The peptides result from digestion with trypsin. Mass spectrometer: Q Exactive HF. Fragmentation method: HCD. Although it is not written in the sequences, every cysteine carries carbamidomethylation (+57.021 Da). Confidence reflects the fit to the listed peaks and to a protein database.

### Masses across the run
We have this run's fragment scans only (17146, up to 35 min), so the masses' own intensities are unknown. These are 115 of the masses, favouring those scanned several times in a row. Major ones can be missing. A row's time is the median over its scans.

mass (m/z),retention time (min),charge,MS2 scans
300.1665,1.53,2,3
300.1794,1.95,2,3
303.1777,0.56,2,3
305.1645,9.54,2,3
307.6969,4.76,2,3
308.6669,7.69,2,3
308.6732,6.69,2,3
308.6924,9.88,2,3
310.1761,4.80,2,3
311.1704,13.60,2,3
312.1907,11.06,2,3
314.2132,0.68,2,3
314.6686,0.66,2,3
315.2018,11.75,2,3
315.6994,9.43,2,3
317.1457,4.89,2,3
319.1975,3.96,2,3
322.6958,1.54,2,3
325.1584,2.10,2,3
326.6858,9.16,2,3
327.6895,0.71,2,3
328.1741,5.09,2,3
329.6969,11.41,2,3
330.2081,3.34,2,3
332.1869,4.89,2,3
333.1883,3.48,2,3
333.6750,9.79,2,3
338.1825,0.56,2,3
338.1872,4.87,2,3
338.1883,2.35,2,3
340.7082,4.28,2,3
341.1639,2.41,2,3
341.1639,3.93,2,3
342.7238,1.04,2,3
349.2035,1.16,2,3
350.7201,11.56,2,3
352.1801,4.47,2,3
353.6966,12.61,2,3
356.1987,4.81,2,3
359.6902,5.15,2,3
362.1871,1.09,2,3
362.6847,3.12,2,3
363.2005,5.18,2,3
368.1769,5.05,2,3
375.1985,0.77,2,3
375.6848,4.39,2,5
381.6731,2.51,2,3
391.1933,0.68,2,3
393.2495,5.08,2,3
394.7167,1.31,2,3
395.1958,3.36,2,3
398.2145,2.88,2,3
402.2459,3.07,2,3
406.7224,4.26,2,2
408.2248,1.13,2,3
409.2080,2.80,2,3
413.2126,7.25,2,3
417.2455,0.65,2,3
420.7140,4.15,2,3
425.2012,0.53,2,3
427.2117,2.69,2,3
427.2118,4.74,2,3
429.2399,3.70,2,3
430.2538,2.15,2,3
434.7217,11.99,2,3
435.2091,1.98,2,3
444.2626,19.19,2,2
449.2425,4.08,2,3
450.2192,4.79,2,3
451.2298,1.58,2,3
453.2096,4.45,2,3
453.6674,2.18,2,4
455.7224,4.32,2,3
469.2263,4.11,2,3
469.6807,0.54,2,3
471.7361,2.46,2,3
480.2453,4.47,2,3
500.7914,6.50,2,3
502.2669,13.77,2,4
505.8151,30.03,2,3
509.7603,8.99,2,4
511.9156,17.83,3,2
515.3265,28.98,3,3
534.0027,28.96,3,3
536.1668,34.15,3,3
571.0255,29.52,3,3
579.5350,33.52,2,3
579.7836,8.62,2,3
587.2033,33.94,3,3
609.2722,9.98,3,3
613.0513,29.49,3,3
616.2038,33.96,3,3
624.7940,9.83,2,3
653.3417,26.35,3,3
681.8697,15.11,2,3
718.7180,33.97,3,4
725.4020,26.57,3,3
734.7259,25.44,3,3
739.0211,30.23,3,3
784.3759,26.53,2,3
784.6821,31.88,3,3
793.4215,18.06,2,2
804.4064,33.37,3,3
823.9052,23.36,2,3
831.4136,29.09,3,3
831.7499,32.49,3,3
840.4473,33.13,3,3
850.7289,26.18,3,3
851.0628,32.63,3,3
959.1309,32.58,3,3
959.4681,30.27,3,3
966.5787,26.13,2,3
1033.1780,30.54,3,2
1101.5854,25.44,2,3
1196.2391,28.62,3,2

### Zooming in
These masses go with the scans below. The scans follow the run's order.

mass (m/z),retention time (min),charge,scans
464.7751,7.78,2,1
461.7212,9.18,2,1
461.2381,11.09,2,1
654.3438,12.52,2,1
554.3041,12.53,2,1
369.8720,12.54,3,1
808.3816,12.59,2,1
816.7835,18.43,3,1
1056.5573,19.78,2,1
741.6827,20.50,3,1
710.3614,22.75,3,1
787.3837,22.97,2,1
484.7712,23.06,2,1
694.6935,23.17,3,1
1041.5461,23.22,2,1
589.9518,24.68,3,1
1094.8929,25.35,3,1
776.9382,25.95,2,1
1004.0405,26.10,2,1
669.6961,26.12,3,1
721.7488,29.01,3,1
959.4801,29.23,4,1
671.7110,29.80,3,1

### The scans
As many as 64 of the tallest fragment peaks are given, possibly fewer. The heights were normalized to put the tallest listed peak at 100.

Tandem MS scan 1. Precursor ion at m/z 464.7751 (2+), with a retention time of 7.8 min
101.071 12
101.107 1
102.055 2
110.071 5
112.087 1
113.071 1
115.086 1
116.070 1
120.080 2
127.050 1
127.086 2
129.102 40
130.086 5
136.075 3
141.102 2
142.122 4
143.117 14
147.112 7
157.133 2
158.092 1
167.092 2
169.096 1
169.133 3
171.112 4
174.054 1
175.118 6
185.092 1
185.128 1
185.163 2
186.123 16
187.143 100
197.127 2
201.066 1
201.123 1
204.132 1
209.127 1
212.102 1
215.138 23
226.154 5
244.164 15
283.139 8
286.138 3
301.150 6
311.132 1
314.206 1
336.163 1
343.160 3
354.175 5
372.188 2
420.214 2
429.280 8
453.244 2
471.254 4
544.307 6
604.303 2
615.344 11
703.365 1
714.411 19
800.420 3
Fragment matches: a2 = 187.14 | y1-H2O = 129.10 | b2 = 215.14 | y7 = 714.41 | int GK = 186.12 | y2 = 244.16 | int VA-CO = 143.12 | y6 = 615.34 | y4 = 429.28 | y1 = 147.11 | int DGK = 301.15 | y5 = 544.31 | y1-NH3 = 130.09 | y2-H2O = 226.15 | int VA = 171.11 | int VADG = 343.16 | int VAD = 286.14 | int ADGK = 372.19 | b2-H2O = 197.13 | b3 = 314.21 | imm. K = 101.11
Peptide call: TIVADGKPK
Reliability: 99%
Also possible: none close

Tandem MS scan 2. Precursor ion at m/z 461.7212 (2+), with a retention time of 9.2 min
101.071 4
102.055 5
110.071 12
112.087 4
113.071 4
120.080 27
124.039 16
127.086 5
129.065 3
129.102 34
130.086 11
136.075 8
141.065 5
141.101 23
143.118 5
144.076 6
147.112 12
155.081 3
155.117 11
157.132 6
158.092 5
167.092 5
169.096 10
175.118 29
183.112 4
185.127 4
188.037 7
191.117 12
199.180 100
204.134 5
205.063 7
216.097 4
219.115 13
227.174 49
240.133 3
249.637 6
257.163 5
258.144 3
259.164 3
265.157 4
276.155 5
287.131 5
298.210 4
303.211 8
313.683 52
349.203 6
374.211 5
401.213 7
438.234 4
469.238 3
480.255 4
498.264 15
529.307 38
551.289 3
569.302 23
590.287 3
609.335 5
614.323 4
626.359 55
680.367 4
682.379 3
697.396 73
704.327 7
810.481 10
Fragment matches: y1 = 175.12 | imm. F = 120.08 | b2 = 219.12 | a2 = 191.12 | y6 = 704.33 | y5-NH3++ = 287.13 | y3 = 374.21 | y1-NH3 = 158.09 | imm. R-NH3 = 112.09 | imm. Q = 101.07 | y5 = 590.29
Peptide call: AFNTDAQR
Reliability: 90%
Also possible: none close

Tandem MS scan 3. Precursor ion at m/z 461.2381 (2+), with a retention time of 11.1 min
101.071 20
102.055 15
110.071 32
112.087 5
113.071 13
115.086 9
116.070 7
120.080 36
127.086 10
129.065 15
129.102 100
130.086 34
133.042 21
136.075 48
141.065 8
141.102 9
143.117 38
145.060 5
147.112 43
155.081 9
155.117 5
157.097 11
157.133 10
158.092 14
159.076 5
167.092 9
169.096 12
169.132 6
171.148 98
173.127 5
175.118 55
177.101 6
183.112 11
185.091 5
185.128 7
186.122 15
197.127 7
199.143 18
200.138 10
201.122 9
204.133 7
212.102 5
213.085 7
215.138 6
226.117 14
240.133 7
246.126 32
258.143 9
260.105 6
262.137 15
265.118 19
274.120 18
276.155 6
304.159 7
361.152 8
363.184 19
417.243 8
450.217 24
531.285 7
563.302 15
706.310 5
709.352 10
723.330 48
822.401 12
Fragment matches: y1-H2O = 129.10 | a2 = 171.15 | y6 = 723.33 | y1 = 147.11 | y1-NH3 = 130.09 | y4 = 450.22 | imm. C(cam) = 133.04 | y3 = 363.18 | b2 = 199.14 | y5 = 563.30 | y2 = 262.14 | y7 = 822.40 | int CLS = 361.15 | y6-NH3 = 706.31
Peptide call: VVCLSTDK
Reliability: 99%
Also possible: none close

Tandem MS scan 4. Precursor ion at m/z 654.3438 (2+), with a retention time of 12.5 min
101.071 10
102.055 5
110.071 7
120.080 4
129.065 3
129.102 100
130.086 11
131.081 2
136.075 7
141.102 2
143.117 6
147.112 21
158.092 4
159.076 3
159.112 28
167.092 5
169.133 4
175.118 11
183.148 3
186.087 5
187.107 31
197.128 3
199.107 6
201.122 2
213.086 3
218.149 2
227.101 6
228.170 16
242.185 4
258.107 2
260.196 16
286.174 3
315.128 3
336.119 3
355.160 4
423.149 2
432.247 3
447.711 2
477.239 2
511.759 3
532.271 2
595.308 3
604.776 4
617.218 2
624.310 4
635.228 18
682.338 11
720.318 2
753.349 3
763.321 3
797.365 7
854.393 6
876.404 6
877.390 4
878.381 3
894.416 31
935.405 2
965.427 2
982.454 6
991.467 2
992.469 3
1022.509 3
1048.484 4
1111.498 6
Fragment matches: y1-H2O = 129.10 | y8 = 894.42 | b2 = 187.11 | a2 = 159.11 | y1 = 147.11 | int PN[Deamidated]SYGD = 635.23 | y2 = 260.20 | y1-NH3 = 130.09 | y6 = 682.34 | imm. Y = 136.08 | y7 = 797.37 | y8-H2O = 876.40 | y2-H2O = 242.19 | b10 = 1048.48 | y8-NH3 = 877.39 | y9 = 1022.51 | b3 = 286.17 | y9++ = 511.76 | y5 = 595.31 | y4 = 432.25 | int YGD = 336.12 | int N[Deamidated]SYG = 423.15 | y8++ = 447.71
Peptide call: SVVKPN[Deamidated]SYGDIK
Reliability: 99%
Also possible: none close

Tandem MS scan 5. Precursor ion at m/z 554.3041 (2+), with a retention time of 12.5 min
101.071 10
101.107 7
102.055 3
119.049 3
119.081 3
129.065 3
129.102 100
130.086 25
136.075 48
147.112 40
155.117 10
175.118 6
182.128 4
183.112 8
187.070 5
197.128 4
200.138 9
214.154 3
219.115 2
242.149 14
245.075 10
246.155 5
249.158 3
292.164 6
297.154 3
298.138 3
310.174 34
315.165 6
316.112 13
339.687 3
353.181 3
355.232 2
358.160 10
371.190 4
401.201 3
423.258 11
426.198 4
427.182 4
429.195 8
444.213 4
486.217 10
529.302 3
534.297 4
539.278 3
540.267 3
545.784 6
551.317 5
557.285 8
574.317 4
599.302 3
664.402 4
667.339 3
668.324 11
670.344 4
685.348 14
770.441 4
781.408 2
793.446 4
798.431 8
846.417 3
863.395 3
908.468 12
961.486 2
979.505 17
Fragment matches: y1-H2O = 129.10 | imm. Y = 136.08 | y1 = 147.11 | y2 = 310.17 | y1-NH3 = 130.09 | y8 = 979.51 | int IQ = 242.15 | b6 = 685.35 | int ADE = 316.11 | y7 = 908.47 | y3 = 423.26 | b6-NH3 = 668.32 | imm. Q = 101.07 | int DEI = 358.16 | int DEIQ = 486.22 | int DE = 245.08 | b2 = 200.14 | int ADEI = 429.20 | b5 = 557.29 | b7 = 798.43 | b2-NH3 = 183.11 | a1 = 101.11 | b3 = 315.17 | y2-H2O = 292.16 | int AD = 187.07 | y4 = 551.32 | int EIQ = 371.19 | b2-H2O = 182.13 | y5 = 664.40 | b4-NH3 = 427.18 | y6 = 793.45 | a7 = 770.44 | b4-H2O = 426.20 | int IQ-CO = 214.15 | b5-NH3 = 540.27 | imm. E = 102.06 | b5-H2O = 539.28 | b3-NH3 = 298.14 | int EIQ-H2O = 353.18 | b6-H2O = 667.34 | b3-H2O = 297.15 | int IQI = 355.23 | b8 = 961.49 | b7-NH3 = 781.41
Peptide call: KADEIQIYK
Reliability: 99%
Also possible: none close

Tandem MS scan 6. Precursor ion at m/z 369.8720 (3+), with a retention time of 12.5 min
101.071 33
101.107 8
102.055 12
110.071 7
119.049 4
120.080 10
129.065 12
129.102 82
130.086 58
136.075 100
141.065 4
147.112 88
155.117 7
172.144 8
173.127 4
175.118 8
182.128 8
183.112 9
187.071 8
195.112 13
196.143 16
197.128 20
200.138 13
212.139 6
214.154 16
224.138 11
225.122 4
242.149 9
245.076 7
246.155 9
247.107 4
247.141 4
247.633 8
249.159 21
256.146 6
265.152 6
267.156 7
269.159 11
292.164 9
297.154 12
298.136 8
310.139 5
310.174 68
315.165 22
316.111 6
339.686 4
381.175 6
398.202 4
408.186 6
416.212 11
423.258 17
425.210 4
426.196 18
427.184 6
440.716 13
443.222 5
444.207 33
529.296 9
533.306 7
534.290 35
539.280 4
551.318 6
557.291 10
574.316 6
Same neutral mass as scan 5, in a different charge state and at about the same time. The peaks in common include that scan's b2, b3, b5, y1, y2, y3 and y4.
Fragment matches: imm. Y = 136.08 | y1 = 147.11 | y1-H2O = 129.10 | y2 = 310.17 | y1-NH3 = 130.09 | y4-NH3 = 534.29 | imm. Q = 101.07 | b4 = 444.21 | b3 = 315.17 | b4-H2O = 426.20 | y3 = 423.26 | int IQ-CO = 214.15 | b2 = 200.14 | imm. E = 102.06 | b3-H2O = 297.15 | a4 = 416.21 | b5 = 557.29 | a5 = 529.30 | b2-NH3 = 183.11 | y2-H2O = 292.16 | int IQ = 242.15 | a1 = 101.11 | a2 = 172.14 | b3-NH3 = 298.14 | b2-H2O = 182.13 | int AD = 187.07 | y4-H2O = 533.31 | int DE = 245.08 | y4 = 551.32 | int ADE = 316.11 | y6+++ = 265.15 | b4-NH3 = 427.18 | b5-H2O = 539.28
Peptide call: KADEIQIYK
Reliability: 99%
Also possible: none close

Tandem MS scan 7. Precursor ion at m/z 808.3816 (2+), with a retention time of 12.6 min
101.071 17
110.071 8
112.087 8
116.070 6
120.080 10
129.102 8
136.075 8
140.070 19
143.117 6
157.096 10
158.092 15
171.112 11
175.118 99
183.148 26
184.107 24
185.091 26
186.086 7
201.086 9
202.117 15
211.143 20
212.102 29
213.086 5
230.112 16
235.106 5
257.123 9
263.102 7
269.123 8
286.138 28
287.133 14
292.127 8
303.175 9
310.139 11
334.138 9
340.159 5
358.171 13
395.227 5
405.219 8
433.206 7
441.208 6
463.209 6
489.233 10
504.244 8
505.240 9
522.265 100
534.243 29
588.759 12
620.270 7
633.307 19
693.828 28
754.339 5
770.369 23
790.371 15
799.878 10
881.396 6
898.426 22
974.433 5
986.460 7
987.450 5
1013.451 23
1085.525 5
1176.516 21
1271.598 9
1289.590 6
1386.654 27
Fragment matches: y1 = 175.12 | b2-H2O = 212.10 | y5 = 534.24 | y12++ = 693.83 | y12 = 1386.65 | int PL-CO = 183.15 | y9 = 1013.45 | y7 = 770.37 | y8 = 898.43 | y10 = 1176.52 | int PL = 211.14 | y6 = 633.31 | a1 = 101.07 | b2 = 230.11 | y1-NH3 = 158.09 | a2 = 202.12 | y10++ = 588.76 | int VA = 171.11 | b3-NH3 = 310.14 | int PLYD = 489.23 | y11-H2O = 1271.60 | y3 = 303.18 | imm. Y = 136.08 | imm. H = 110.07 | imm. R-NH3 = 112.09 | int VA-CO = 143.12 | y11 = 1289.59 | y4 = 463.21 | y8-NH3 = 881.40 | y8-NH3++ = 441.21 | b2-NH3 = 213.09
Peptide call: QTPLYDQHVACGAR
Reliability: 99%
Also possible: none close

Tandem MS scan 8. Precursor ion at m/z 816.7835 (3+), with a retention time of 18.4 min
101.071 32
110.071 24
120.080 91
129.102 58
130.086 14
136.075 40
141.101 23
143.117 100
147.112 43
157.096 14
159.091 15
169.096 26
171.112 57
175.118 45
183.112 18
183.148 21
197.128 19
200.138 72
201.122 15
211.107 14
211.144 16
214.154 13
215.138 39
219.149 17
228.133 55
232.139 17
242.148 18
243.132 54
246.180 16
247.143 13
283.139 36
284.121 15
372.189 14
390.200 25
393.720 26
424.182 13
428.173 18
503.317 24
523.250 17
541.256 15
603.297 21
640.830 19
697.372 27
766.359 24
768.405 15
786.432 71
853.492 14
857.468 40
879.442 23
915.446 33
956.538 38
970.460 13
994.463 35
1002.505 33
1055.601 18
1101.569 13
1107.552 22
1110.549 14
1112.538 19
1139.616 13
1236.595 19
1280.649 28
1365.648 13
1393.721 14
Fragment matches: a2 = 143.12 | a3 = 200.14 | y8 = 786.43 | y1-H2O = 129.10 | b2 = 171.11 | b3 = 228.13 | y1 = 147.11 | y9 = 857.47 | y4-NH3++ = 215.14 | y10 = 956.54 | b13 = 1280.65 | b14++ = 697.37 | y8++ = 393.72 | int AP = 169.10 | y5 = 503.32 | int AP-CO = 141.10 | b13++ = 640.83 | int PTDN = 428.17 | int TV-H2O = 183.11 | y11 = 1055.60 | int GLA = 242.15 | y2 = 246.18 | int TV = 201.12 | int PTDNI = 541.26 | int PAD = 284.12 | y1-NH3 = 130.09 | b9 = 853.49 | int VG = 157.10 | y23++ = 1139.62
Peptide call: AVGDGLAIRPTDNIVVAPADGTVVK
Reliability: 90%
Also possible: none close

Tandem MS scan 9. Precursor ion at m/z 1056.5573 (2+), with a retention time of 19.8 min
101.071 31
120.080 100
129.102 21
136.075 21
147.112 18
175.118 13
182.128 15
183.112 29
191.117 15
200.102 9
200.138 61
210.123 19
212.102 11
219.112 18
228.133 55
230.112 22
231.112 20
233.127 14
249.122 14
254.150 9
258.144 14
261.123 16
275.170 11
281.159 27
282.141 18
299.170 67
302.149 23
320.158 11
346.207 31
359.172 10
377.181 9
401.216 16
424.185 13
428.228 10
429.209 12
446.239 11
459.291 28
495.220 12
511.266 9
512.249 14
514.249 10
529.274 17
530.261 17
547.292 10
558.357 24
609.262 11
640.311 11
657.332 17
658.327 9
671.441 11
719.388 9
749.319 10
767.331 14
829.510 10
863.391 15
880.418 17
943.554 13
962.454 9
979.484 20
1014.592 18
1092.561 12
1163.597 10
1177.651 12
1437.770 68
Fragment matches: imm. F = 120.08 | y13 = 1437.77 | b3 = 299.17 | a2 = 200.14 | b2 = 228.13 | y3 = 346.21 | a1 = 101.07 | y4 = 459.29 | b3-H2O = 281.16 | y5 = 558.36 | int AFT-H2O = 302.15 | int TQ = 230.11 | imm. Y = 136.08 | y1-H2O = 129.10 | int FT-H2O = 231.11 | b2-H2O = 210.12 | int AF = 219.11 | b3-NH3 = 282.14 | y1 = 147.11 | y10 = 1014.59 | b5-NH3 = 530.26 | b5-H2O = 529.27 | b6-H2O = 657.33 | int PY = 261.12 | int AF-CO = 191.12 | int FT = 249.12 | y2-NH3 = 258.14 | int PY-CO = 233.13 | y9 = 943.55 | int PYY = 424.19 | b4-NH3 = 429.21 | y11 = 1177.65 | int PYYA = 495.22 | int PYYAN = 609.26 | y2 = 275.17 | int AFT = 320.16 | b4 = 446.24 | int TQ-H2O = 212.10 | y6 = 671.44 | b4-H2O = 428.23 | y8 = 829.51 | b5 = 547.29 | int FTQ-H2O = 359.17 | int AQ = 200.10 | int FTQ = 377.18 | y13++ = 719.39
Peptide call: QVAFTQPYYANSAIVIAQK
Reliability: 99%
Also possible: none close

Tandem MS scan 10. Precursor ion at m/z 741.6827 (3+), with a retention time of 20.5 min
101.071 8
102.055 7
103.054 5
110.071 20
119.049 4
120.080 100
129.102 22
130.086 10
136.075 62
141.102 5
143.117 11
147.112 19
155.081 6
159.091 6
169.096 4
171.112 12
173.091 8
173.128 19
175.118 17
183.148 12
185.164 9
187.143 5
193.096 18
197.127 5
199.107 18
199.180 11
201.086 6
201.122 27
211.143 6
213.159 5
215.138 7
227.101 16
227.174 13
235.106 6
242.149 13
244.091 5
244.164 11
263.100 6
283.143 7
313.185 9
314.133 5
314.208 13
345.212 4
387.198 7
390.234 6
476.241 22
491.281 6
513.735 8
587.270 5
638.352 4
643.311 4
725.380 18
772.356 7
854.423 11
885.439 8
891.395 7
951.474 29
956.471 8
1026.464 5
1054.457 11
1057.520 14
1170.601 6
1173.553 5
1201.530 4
Fragment matches: imm. F = 120.08 | imm. Y = 136.08 | y9 = 951.47 | int SL = 201.12 | y1-H2O = 129.10 | y9++ = 476.24 | imm. H = 110.07 | y1 = 147.11 | int SL-CO = 173.13 | y7 = 725.38 | int PE-CO = 199.11 | int PE = 227.10 | b9 = 1054.46 | y8 = 854.42 | y1-NH3 = 130.09 | a2 = 283.14 | b8 = 891.40 | imm. E = 102.06 | y5 = 491.28 | int FS = 235.11 | y4 = 390.23 | int PES = 314.13 | a9 = 1026.46 | int GEG = 244.09 | int AP-CO = 141.10 | int AP = 169.10 | b10 = 1201.53 | y6 = 638.35
Peptide call: YFSLHGEGYFAPESFTSGVK
Reliability: 99%
Also possible: none close

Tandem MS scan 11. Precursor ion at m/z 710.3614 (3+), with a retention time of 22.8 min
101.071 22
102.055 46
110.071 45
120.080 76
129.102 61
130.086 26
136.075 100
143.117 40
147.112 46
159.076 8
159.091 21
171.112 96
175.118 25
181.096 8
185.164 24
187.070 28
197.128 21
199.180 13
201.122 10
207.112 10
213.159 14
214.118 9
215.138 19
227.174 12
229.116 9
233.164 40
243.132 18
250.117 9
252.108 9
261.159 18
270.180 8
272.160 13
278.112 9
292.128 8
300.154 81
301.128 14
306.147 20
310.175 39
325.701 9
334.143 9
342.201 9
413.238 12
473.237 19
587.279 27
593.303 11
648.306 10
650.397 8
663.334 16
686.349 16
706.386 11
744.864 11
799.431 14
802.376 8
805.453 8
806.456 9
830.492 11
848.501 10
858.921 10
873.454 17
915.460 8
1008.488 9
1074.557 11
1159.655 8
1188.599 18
Fragment matches: imm. Y = 136.08 | b2 = 171.11 | b3 = 300.15 | imm. F = 120.08 | y1-H2O = 129.10 | y1 = 147.11 | imm. E = 102.06 | imm. H = 110.07 | a2 = 143.12 | y2 = 310.18 | int GE = 187.07 | y4 = 587.28 | y1-NH3 = 130.09 | int LV-CO = 185.16 | imm. Q = 101.07 | int EL-CO = 215.14 | y3 = 473.24 | y9 = 1188.60 | int EL = 243.13 | y10++ = 663.33 | y5 = 686.35 | int YH = 301.13 | int LV = 213.16 | y6 = 799.43 | a3 = 272.16 | int LL-CO = 199.18 | int LL = 227.17 | b4 = 413.24 | y11++ = 744.86 | y8 = 1074.56 | y13++ = 858.92 | int LD-CO = 201.12 | int NY-CO = 250.12 | int LLD = 342.20 | int VN = 214.12 | int LD = 229.12 | y16++ = 1008.49 | int HN = 252.11 | int NY = 278.11 | y12++ = 802.38 | int GE-CO = 159.08 | y14++ = 915.46
Peptide call: LGELLDYHNFQLVNYYK
Reliability: 99%
Also possible: none close

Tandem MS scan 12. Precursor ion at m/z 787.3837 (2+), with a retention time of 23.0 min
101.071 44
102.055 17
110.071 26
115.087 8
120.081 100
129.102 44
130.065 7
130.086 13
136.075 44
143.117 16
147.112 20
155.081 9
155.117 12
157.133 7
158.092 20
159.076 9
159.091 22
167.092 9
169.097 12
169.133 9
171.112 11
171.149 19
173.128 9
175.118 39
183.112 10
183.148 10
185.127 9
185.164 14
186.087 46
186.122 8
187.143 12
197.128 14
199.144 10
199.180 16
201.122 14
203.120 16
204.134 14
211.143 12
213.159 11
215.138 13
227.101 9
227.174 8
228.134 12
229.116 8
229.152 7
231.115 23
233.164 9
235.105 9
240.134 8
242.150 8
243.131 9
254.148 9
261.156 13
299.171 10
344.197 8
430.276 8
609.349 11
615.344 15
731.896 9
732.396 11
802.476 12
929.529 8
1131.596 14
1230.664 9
Fragment matches: none
Peptide call: no reliable match

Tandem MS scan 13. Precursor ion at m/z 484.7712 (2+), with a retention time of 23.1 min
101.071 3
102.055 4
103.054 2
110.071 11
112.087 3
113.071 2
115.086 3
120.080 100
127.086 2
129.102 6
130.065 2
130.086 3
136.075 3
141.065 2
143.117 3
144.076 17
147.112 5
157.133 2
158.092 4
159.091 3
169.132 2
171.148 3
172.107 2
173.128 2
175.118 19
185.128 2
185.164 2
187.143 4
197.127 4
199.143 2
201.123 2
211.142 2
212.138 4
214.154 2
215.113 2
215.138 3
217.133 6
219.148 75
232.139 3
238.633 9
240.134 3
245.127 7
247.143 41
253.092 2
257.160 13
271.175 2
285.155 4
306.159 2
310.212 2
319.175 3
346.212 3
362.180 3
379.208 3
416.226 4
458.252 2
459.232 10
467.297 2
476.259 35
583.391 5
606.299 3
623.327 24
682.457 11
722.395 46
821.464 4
Fragment matches: imm. F = 120.08 | a2 = 219.15 | y6 = 722.40 | b2 = 247.14 | y4 = 476.26 | y5 = 623.33 | y1 = 175.12 | y4-NH3 = 459.23 | y4++ = 238.63 | int FP = 245.13 | int FP-CO = 217.13 | y1-NH3 = 158.09 | y7 = 821.46 | b3 = 346.21 | y2 = 232.14 | y3 = 379.21 | y5-NH3 = 606.30 | int VV-CO = 171.15 | imm. R-NH3 = 112.09 | y3-NH3 = 362.18 | int VV = 199.14 | y4-H2O = 458.25 | y2-NH3 = 215.11
Peptide call: FVVFPFGR
Reliability: 99%
Also possible: none close

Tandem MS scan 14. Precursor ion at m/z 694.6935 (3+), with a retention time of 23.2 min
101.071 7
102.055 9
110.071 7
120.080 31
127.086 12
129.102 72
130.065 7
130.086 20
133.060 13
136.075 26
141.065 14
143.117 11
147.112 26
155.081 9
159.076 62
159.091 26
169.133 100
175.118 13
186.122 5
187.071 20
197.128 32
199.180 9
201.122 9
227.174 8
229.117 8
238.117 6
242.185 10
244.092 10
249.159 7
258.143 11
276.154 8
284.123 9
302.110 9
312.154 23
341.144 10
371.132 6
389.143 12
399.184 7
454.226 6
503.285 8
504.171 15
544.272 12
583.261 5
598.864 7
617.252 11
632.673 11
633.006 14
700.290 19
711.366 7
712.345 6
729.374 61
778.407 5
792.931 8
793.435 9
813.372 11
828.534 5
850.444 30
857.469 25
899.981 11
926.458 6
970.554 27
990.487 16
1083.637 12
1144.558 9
Fragment matches: y1-H2O = 129.10 | a2 = 159.08 | y6 = 729.37 | y14++ = 850.44 | y8 = 970.55 | imm. W = 159.09 | y1 = 147.11 | y7 = 857.47 | int PVD = 312.15 | b2 = 187.07 | y1-NH3 = 130.09 | int PVDSWD = 700.29 | int DSWD = 504.17 | y16+++ M+1 = 633.01 | int DSW = 389.14 | y9 = 1083.64 | y2-H2O = 258.14 | y15++ = 899.98 | y16+++ = 632.67 | int PEN = 341.14 | b3 = 284.12 | y13++ M+1 = 793.44 | imm. E = 102.06 | y13++ = 792.93 | y4 = 503.29 | y2 = 276.15 | int PVDS = 399.18 | y6-H2O = 711.37 | y10++ = 598.86 | y6-NH3 = 712.35 | int DSW-H2O = 371.13 | int PENL = 454.23
Peptide call: DAPVDSWDLILKPENLEK
Reliability: 99%
Also possible: none close

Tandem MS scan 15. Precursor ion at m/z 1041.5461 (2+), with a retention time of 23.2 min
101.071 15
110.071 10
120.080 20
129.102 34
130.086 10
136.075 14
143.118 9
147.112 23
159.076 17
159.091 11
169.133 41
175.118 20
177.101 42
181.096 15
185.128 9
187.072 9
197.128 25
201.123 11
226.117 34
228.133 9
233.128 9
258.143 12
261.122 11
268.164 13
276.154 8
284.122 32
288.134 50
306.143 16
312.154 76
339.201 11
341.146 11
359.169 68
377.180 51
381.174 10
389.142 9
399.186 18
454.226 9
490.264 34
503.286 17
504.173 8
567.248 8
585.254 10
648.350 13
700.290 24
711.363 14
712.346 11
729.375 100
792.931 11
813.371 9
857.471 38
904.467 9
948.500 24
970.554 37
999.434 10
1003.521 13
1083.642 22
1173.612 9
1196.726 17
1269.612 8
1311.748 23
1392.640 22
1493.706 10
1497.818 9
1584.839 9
The same neutral mass as scan 14, at another charge and at about the same time. Shared peaks include that scan's y1, y2, y4, y6, y7, y8, y9 and y13++.
Fragment matches: y6 = 729.38 | int PVD = 312.15 | y7 = 857.47 | y8 = 970.55 | y1-H2O = 129.10 | b3 = 284.12 | int PVDSWD = 700.29 | y16++ = 948.50 | y1 = 147.11 | y11 = 1311.75 | y9 = 1083.64 | int PVDS = 399.19 | y4 = 503.29 | a2 = 159.08 | y10 = 1196.73 | y6-H2O = 711.36 | int APV = 268.16 | y2-H2O = 258.14 | int PEN = 341.15 | imm. W = 159.09 | y6-NH3 = 712.35 | y13++ = 792.93 | b6 = 585.25 | b9 = 999.43 | y1-NH3 = 130.09 | y12 = 1497.82 | int PENL = 454.23 | int DSW = 389.14 | y13 = 1584.84 | b2 = 187.07 | y2 = 276.15 | b6-H2O = 567.25 | int DSWD = 504.17
Peptide call: DAPVDSWDLILKPENLEK
Reliability: 90%
Also possible: none close

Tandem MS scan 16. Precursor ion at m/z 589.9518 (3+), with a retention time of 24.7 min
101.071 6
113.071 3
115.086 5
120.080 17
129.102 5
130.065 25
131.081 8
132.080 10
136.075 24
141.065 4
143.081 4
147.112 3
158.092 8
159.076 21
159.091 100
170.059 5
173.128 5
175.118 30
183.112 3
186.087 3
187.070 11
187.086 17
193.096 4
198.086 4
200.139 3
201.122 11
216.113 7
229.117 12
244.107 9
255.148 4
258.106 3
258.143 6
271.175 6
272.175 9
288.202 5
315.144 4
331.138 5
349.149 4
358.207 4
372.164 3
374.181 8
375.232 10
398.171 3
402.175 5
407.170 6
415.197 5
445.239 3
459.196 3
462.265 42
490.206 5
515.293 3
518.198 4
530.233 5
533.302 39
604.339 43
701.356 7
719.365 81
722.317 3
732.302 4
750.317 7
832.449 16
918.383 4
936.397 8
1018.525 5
Fragment matches: imm. W = 159.09 | y7 = 719.37 | y6 = 604.34 | y4 = 462.27 | y5 = 533.30 | y1 = 175.12 | imm. Y = 136.08 | b2 = 159.08 | y8 = 832.45 | int ID = 229.12 | int SL = 201.12 | int DA = 187.07 | y3 = 375.23 | int GW = 244.11 | a4 = 374.18 | a2 = 131.08 | y1-NH3 = 158.09 | b8 = 936.40 | b7 = 750.32 | y7-H2O = 701.36 | int GW-CO = 216.11 | y2-NH3 = 271.18 | int GYW = 407.17 | imm. Q = 101.07 | b4 = 402.18 | int AA-CO = 115.09 | int SL-CO = 173.13 | y9 = 1018.53 | int WID = 415.20 | y2 = 288.20 | int SGW = 331.14 | b5 = 530.23 | int QGY = 349.15 | b2-H2O = 141.07 | b3-H2O = 198.09 | b7-H2O = 732.30 | int WQ = 315.14 | b8-H2O = 918.38 | int AA = 143.08 | y3-NH3 = 358.21 | int GWQ = 372.16 | y4-NH3 = 445.24 | int SGWQ = 459.20 | int DAA = 258.11 | y5-H2O = 515.29 | int QG = 186.09 | int SL-H2O = 183.11
Peptide call: ASGWQGYWIDAASSLR
Reliability: 99%
Also possible: none close

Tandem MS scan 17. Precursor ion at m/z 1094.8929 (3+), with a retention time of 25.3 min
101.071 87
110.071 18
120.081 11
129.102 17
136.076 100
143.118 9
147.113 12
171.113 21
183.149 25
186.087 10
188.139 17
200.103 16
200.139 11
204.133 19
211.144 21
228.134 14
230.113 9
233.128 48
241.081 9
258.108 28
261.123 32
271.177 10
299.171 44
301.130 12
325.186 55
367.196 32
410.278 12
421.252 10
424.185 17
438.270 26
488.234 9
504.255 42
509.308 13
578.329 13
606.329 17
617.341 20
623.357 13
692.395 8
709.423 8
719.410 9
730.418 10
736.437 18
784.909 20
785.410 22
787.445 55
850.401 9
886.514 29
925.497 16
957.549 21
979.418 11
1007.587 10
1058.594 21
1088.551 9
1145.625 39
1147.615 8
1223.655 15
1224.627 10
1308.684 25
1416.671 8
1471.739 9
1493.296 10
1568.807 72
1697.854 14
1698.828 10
Fragment matches: imm. Y = 136.08 | imm. Q = 101.07 | y14 = 1568.81 | y7 = 787.45 | int PLN = 325.19 | int PY-CO = 233.13 | b3 = 299.17 | y4 = 504.26 | y11 = 1145.63 | int PY = 261.12 | y3 = 367.20 | y8 = 886.51 | int QE = 258.11 | int PLNI = 438.27 | y12 = 1308.68 | int PL-CO = 183.15 | y14++ M+1 = 785.41 | int PL = 211.14 | b2 = 171.11 | y10 = 1058.59 | y9 = 957.55 | y14++ = 784.91 | y5 = 617.34 | y2 = 204.13 | imm. H = 110.07 | b7 = 736.44 | b6-NH3 = 606.33 | y1-H2O = 129.10 | int PYY = 424.19 | int AQ = 200.10 | b12 = 1223.66 | y15 = 1697.85 | int LN = 228.13 | b6 = 623.36 | b5 = 509.31 | y1 = 147.11 | int HY = 301.13 | int LN-CO = 200.14 | b10 = 1007.59 | int GLLH = 421.25 | a3 = 271.18 | y6 = 730.42 | int GQ = 186.09 | a2 = 143.12 | y13 = 1471.74 | b7-NH3 = 719.41 | int QE-CO = 230.11
Peptide call: IGQPLNITGLTDYAQEPYYSTAVGLLHYGK
Reliability: 99%
Also possible: none close

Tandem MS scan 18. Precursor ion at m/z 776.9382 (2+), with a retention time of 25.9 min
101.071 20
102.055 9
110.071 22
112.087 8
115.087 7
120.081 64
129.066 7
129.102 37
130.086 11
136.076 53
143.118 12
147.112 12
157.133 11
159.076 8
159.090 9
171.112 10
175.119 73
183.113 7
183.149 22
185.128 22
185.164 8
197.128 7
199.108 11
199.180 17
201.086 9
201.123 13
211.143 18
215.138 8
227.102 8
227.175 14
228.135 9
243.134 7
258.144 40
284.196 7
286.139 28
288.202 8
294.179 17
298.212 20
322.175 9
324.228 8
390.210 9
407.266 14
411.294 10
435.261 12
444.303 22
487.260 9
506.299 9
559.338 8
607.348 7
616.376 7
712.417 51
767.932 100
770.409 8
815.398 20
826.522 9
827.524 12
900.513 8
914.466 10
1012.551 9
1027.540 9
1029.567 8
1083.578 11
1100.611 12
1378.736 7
Fragment matches: prec-H2O++ = 767.93 | y1 = 175.12 | y12++ = 712.42 | y3 = 444.30 | int LLA = 298.21 | b4-H2O = 435.26 | y9 = 1100.61 | y9-NH3 = 1083.58 | a2 = 199.11 | b5-H2O = 506.30 | b3-H2O = 322.18 | a1 = 102.06 | imm. R-NH3 = 112.09 | b2 = 227.10 | y6-NH3 = 770.41 | y8 = 1029.57 | int PLL = 324.23 | y10++ = 607.35
Peptide call: EPLLAELVEDIRR
Reliability: 98%
Also possible: none close

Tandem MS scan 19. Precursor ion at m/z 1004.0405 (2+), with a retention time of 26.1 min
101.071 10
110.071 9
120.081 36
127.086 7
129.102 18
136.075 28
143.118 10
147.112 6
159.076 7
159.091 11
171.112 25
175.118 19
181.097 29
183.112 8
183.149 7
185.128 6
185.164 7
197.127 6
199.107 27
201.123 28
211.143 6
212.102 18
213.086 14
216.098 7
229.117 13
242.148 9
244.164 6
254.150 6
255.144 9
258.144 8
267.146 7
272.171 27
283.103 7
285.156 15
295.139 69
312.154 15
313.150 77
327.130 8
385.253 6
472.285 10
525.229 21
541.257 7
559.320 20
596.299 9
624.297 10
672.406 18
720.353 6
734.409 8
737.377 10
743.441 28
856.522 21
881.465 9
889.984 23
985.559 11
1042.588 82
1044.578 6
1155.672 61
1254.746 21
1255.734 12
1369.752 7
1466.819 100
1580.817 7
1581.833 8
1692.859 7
Fragment matches: y14 = 1466.82 | y10 = 1042.59 | int PTN = 313.15 | int PTN-H2O = 295.14 | y11 = 1155.67 | int PT-H2O = 181.10 | a2 = 201.12 | y7 = 743.44 | int PT = 199.11 | y2 = 272.17 | int LG = 171.11 | y17++ = 889.98 | int PTNPD = 525.23 | y12 = 1254.75 | y8 = 856.52 | y5 = 559.32 | y1 = 175.12 | int NP = 212.10 | y6 = 672.41 | int PDV = 312.15 | int PD = 213.09 | b2 = 229.12 | y9 = 985.56 | int PTNPDV = 624.30 | int LG-CO = 143.12 | y4 = 472.29 | y17-NH3++ = 881.47 | y2-NH3 = 255.14 | int NPD = 327.13 | y13 = 1369.75 | int LP-CO = 183.15 | int TN = 216.10 | b5 = 541.26 | int IA = 185.13 | y3 = 385.25 | int LP = 211.14 | int VP = 197.13
Peptide call: EVPTNPDVLGEIALSSLPR
Reliability: 99%
Also possible: none close

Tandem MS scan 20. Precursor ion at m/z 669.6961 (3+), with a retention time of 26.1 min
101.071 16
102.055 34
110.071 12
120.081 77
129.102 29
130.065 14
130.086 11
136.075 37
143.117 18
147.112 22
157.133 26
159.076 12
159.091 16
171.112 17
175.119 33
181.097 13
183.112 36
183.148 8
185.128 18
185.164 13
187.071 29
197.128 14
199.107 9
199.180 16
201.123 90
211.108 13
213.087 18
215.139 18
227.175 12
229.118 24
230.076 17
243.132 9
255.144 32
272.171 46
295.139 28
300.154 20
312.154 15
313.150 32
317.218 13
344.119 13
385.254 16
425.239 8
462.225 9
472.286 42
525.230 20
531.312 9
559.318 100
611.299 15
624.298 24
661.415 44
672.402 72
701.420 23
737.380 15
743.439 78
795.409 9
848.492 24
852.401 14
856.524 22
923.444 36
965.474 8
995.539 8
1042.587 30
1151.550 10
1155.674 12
The same neutral mass as scan 19, at another charge and at about the same time. The peaks in common include that scan's y3, y4, y5, y6, y7, y8, y10 and y11.
Fragment matches: y5 = 559.32 | a2 = 201.12 | y7 = 743.44 | y6 = 672.40 | y2 = 272.17 | y4 = 472.29 | a1 = 102.06 | y1 = 175.12 | y2-NH3 = 255.14 | int PTN = 313.15 | y10 = 1042.59 | int GE = 187.07 | int PTN-H2O = 295.14 | int IA-CO = 157.13 | int PTNPDV = 624.30 | b2 = 229.12 | y8 = 856.52 | int PTNPD = 525.23 | int LGE = 300.15 | int PD = 213.09 | int EI-CO = 215.14 | int IA = 185.13 | int LG-CO = 143.12 | int LG = 171.11 | y3 = 385.25 | int PDV = 312.15 | int PDVLGE = 611.30 | int VP = 197.13 | b8 = 852.40 | b2-H2O = 211.11 | int PT-H2O = 181.10 | int GE-CO = 159.08 | y11 = 1155.67 | b11 = 1151.55 | int PT = 199.11 | int EI = 243.13 | int PDVL = 425.24
Peptide call: EVPTNPDVLGEIALSSLPR
Reliability: 99%
Also possible: none close

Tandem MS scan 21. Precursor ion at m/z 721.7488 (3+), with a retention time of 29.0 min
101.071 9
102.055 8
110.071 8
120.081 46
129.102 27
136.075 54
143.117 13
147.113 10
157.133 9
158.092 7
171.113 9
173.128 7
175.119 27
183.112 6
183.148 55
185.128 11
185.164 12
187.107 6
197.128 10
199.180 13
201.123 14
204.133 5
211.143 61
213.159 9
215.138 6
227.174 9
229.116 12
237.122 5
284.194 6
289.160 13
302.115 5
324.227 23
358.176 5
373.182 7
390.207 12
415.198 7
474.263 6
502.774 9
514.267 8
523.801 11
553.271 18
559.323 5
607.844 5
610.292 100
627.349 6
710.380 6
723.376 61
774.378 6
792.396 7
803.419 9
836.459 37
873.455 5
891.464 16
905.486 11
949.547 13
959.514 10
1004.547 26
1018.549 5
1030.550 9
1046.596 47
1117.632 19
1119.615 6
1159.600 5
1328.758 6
Fragment matches: y6 = 610.29 | int LP = 211.14 | y7 = 723.38 | int LP-CO = 183.15 | imm. Y = 136.08 | y10 = 1046.60 | y8 = 836.46 | y1 = 175.12 | b9 = 1004.55 | int LLP = 324.23 | b10 = 1117.63 | y5 = 553.27 | b8 = 891.46 | int LL-CO = 199.18 | y3 = 289.16 | y9 = 949.55 | int IG-CO = 143.12 | a2 = 185.16 | y4 = 390.21 | y10++ = 523.80 | int IT-H2O = 197.13 | int LL = 227.17 | b2 = 213.16 | int IG = 171.11 | b5 = 514.27 | y4-NH3 = 373.18 | int GPM[Oxidation]I = 415.20 | y1-NH3 = 158.09 | int IT = 215.14 | int LIG = 284.19 | b6 = 627.35 | b7-H2O = 710.38 | b8-H2O = 873.46 | int PM[Oxidation]I = 358.18 | int GPM[Oxidation] = 302.12
Peptide call: LVGPM[Oxidation]ITYLLPLLIGYTGGR
Reliability: 90%
Also possible: none close

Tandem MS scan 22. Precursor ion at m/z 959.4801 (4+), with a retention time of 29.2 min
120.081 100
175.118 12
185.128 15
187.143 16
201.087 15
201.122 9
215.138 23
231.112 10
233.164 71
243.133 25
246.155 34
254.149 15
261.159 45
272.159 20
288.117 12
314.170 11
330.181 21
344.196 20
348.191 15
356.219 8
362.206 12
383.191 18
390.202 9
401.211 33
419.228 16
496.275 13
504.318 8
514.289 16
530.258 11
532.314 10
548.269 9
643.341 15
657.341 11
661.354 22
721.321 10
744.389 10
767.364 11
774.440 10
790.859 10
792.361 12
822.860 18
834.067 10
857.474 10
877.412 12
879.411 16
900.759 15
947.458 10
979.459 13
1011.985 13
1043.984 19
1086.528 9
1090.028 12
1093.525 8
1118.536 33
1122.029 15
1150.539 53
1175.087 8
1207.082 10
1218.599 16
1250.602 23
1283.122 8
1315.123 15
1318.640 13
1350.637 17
Fragment matches: imm. F = 120.08 | a2 = 233.16 | y23++ = 1150.54 | b2 = 261.16 | y2 = 246.16 | y23-CH4SO++ = 1118.54 | b4-H2O = 401.21 | int LE = 243.13 | int TL = 215.14 | y25++ = 1250.60 | b6 = 661.35 | b3-H2O = 330.18 | int LSA = 272.16 | int LFT-H2O = 344.20 | y20++ = 1043.98 | y16++ = 822.86 | y27++ = 1350.64 | b4 = 419.23 | y17++ = 879.41 | int TL-CO = 187.14 | y25-CH4SO++ = 1218.60 | y27+++ = 900.76 | y22++ = 1122.03 | int AL = 185.13 | b3 = 348.19 | y26++ = 1315.12 | int AE = 201.09 | b6-H2O = 643.34 | int LSA-H2O = 254.15 | y19++ = 979.46 | y27-CH4SO++ = 1318.64 | y20-CH4SO++ = 1011.99 | y1 = 175.12 | y8 = 792.36 | int AES = 288.12 | y22-CH4SO++ = 1090.03 | int LFT = 362.21 | int ALE = 314.17 | y23+++ = 767.36 | y25+++ = 834.07 | y16-CH4SO++ = 790.86 | y24++ = 1207.08 | b7 = 774.44 | y19-CH4SO++ = 947.46 | y7 = 721.32 | b5 = 532.31 | int ELF = 390.20 | int LS = 201.12 | y24-CH4SO++ = 1175.09 | int LEL = 356.22 | y21++ = 1093.53 | a5 = 504.32 | y26-CH4SO++ = 1283.12
Peptide call: FLSALELFTLAESLGGVESLISHAATM[Oxidation]THAGM[Oxidation]AAEAR
Reliability: 99%
Also possible: none close

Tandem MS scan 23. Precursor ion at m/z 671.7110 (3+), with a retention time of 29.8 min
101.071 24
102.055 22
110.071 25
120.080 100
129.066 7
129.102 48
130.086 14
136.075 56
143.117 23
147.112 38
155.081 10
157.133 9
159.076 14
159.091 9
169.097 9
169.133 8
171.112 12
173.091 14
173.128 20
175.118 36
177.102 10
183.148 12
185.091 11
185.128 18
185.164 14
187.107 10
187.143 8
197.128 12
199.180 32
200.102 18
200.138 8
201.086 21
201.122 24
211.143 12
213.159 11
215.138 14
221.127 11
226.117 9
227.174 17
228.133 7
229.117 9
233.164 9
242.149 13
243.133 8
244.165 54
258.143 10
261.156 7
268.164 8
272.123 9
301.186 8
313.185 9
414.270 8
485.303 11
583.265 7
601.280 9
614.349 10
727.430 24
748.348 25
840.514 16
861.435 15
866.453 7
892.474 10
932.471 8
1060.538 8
Fragment matches: imm. F = 120.08 | y2 = 244.17 | y1-H2O = 129.10 | y1 = 147.11 | b7 = 748.35 | y7 = 727.43 | imm. Q = 101.07 | imm. E = 102.06 | y8 = 840.51 | b8 = 861.44 | y1-NH3 = 130.09 | int AGL = 242.15 | y5 = 485.30 | a2 = 185.09 | y6 = 614.35 | a3 = 272.12 | int IAQ = 313.19 | b6 = 601.28 | y4 = 414.27 | int GLP = 268.16 | b10 = 1060.54 | b9 = 932.47 | b6-H2O = 583.27
Peptide call: DPSSTLFIAQLLLEAGLPK
Reliability: 99%
Also possible: none close

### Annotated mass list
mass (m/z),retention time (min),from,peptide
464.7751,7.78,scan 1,TIVADGKPK
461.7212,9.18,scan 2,AFNTDAQR
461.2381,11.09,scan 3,VVCLSTDK
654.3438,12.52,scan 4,SVVKPN[Deamidated]SYGDIK
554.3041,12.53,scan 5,KADEIQIYK
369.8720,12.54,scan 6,KADEIQIYK
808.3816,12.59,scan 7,QTPLYDQHVACGAR
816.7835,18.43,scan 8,AVGDGLAIRPTDNIVVAPADGTVVK
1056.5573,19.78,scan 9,QVAFTQPYYANSAIVIAQK
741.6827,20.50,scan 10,YFSLHGEGYFAPESFTSGVK
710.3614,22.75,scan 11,LGELLDYHNFQLVNYYK
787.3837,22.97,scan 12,unknown
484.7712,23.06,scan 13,FVVFPFGR
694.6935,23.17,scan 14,DAPVDSWDLILKPENLEK
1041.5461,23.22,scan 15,DAPVDSWDLILKPENLEK
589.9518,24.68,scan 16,ASGWQGYWIDAASSLR
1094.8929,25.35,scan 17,IGQPLNITGLTDYAQEPYYSTAVGLLHYGK
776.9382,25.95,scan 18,EPLLAELVEDIRR
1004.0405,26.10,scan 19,EVPTNPDVLGEIALSSLPR
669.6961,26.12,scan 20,EVPTNPDVLGEIALSSLPR
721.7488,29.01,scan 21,LVGPM[Oxidation]ITYLLPLLIGYTGGR
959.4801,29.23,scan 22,FLSALELFTLAESLGGVESLISHAATM[Oxidation]THAGM[Oxidation]AAEAR
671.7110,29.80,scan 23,DPSSTLFIAQLLLEAGLPK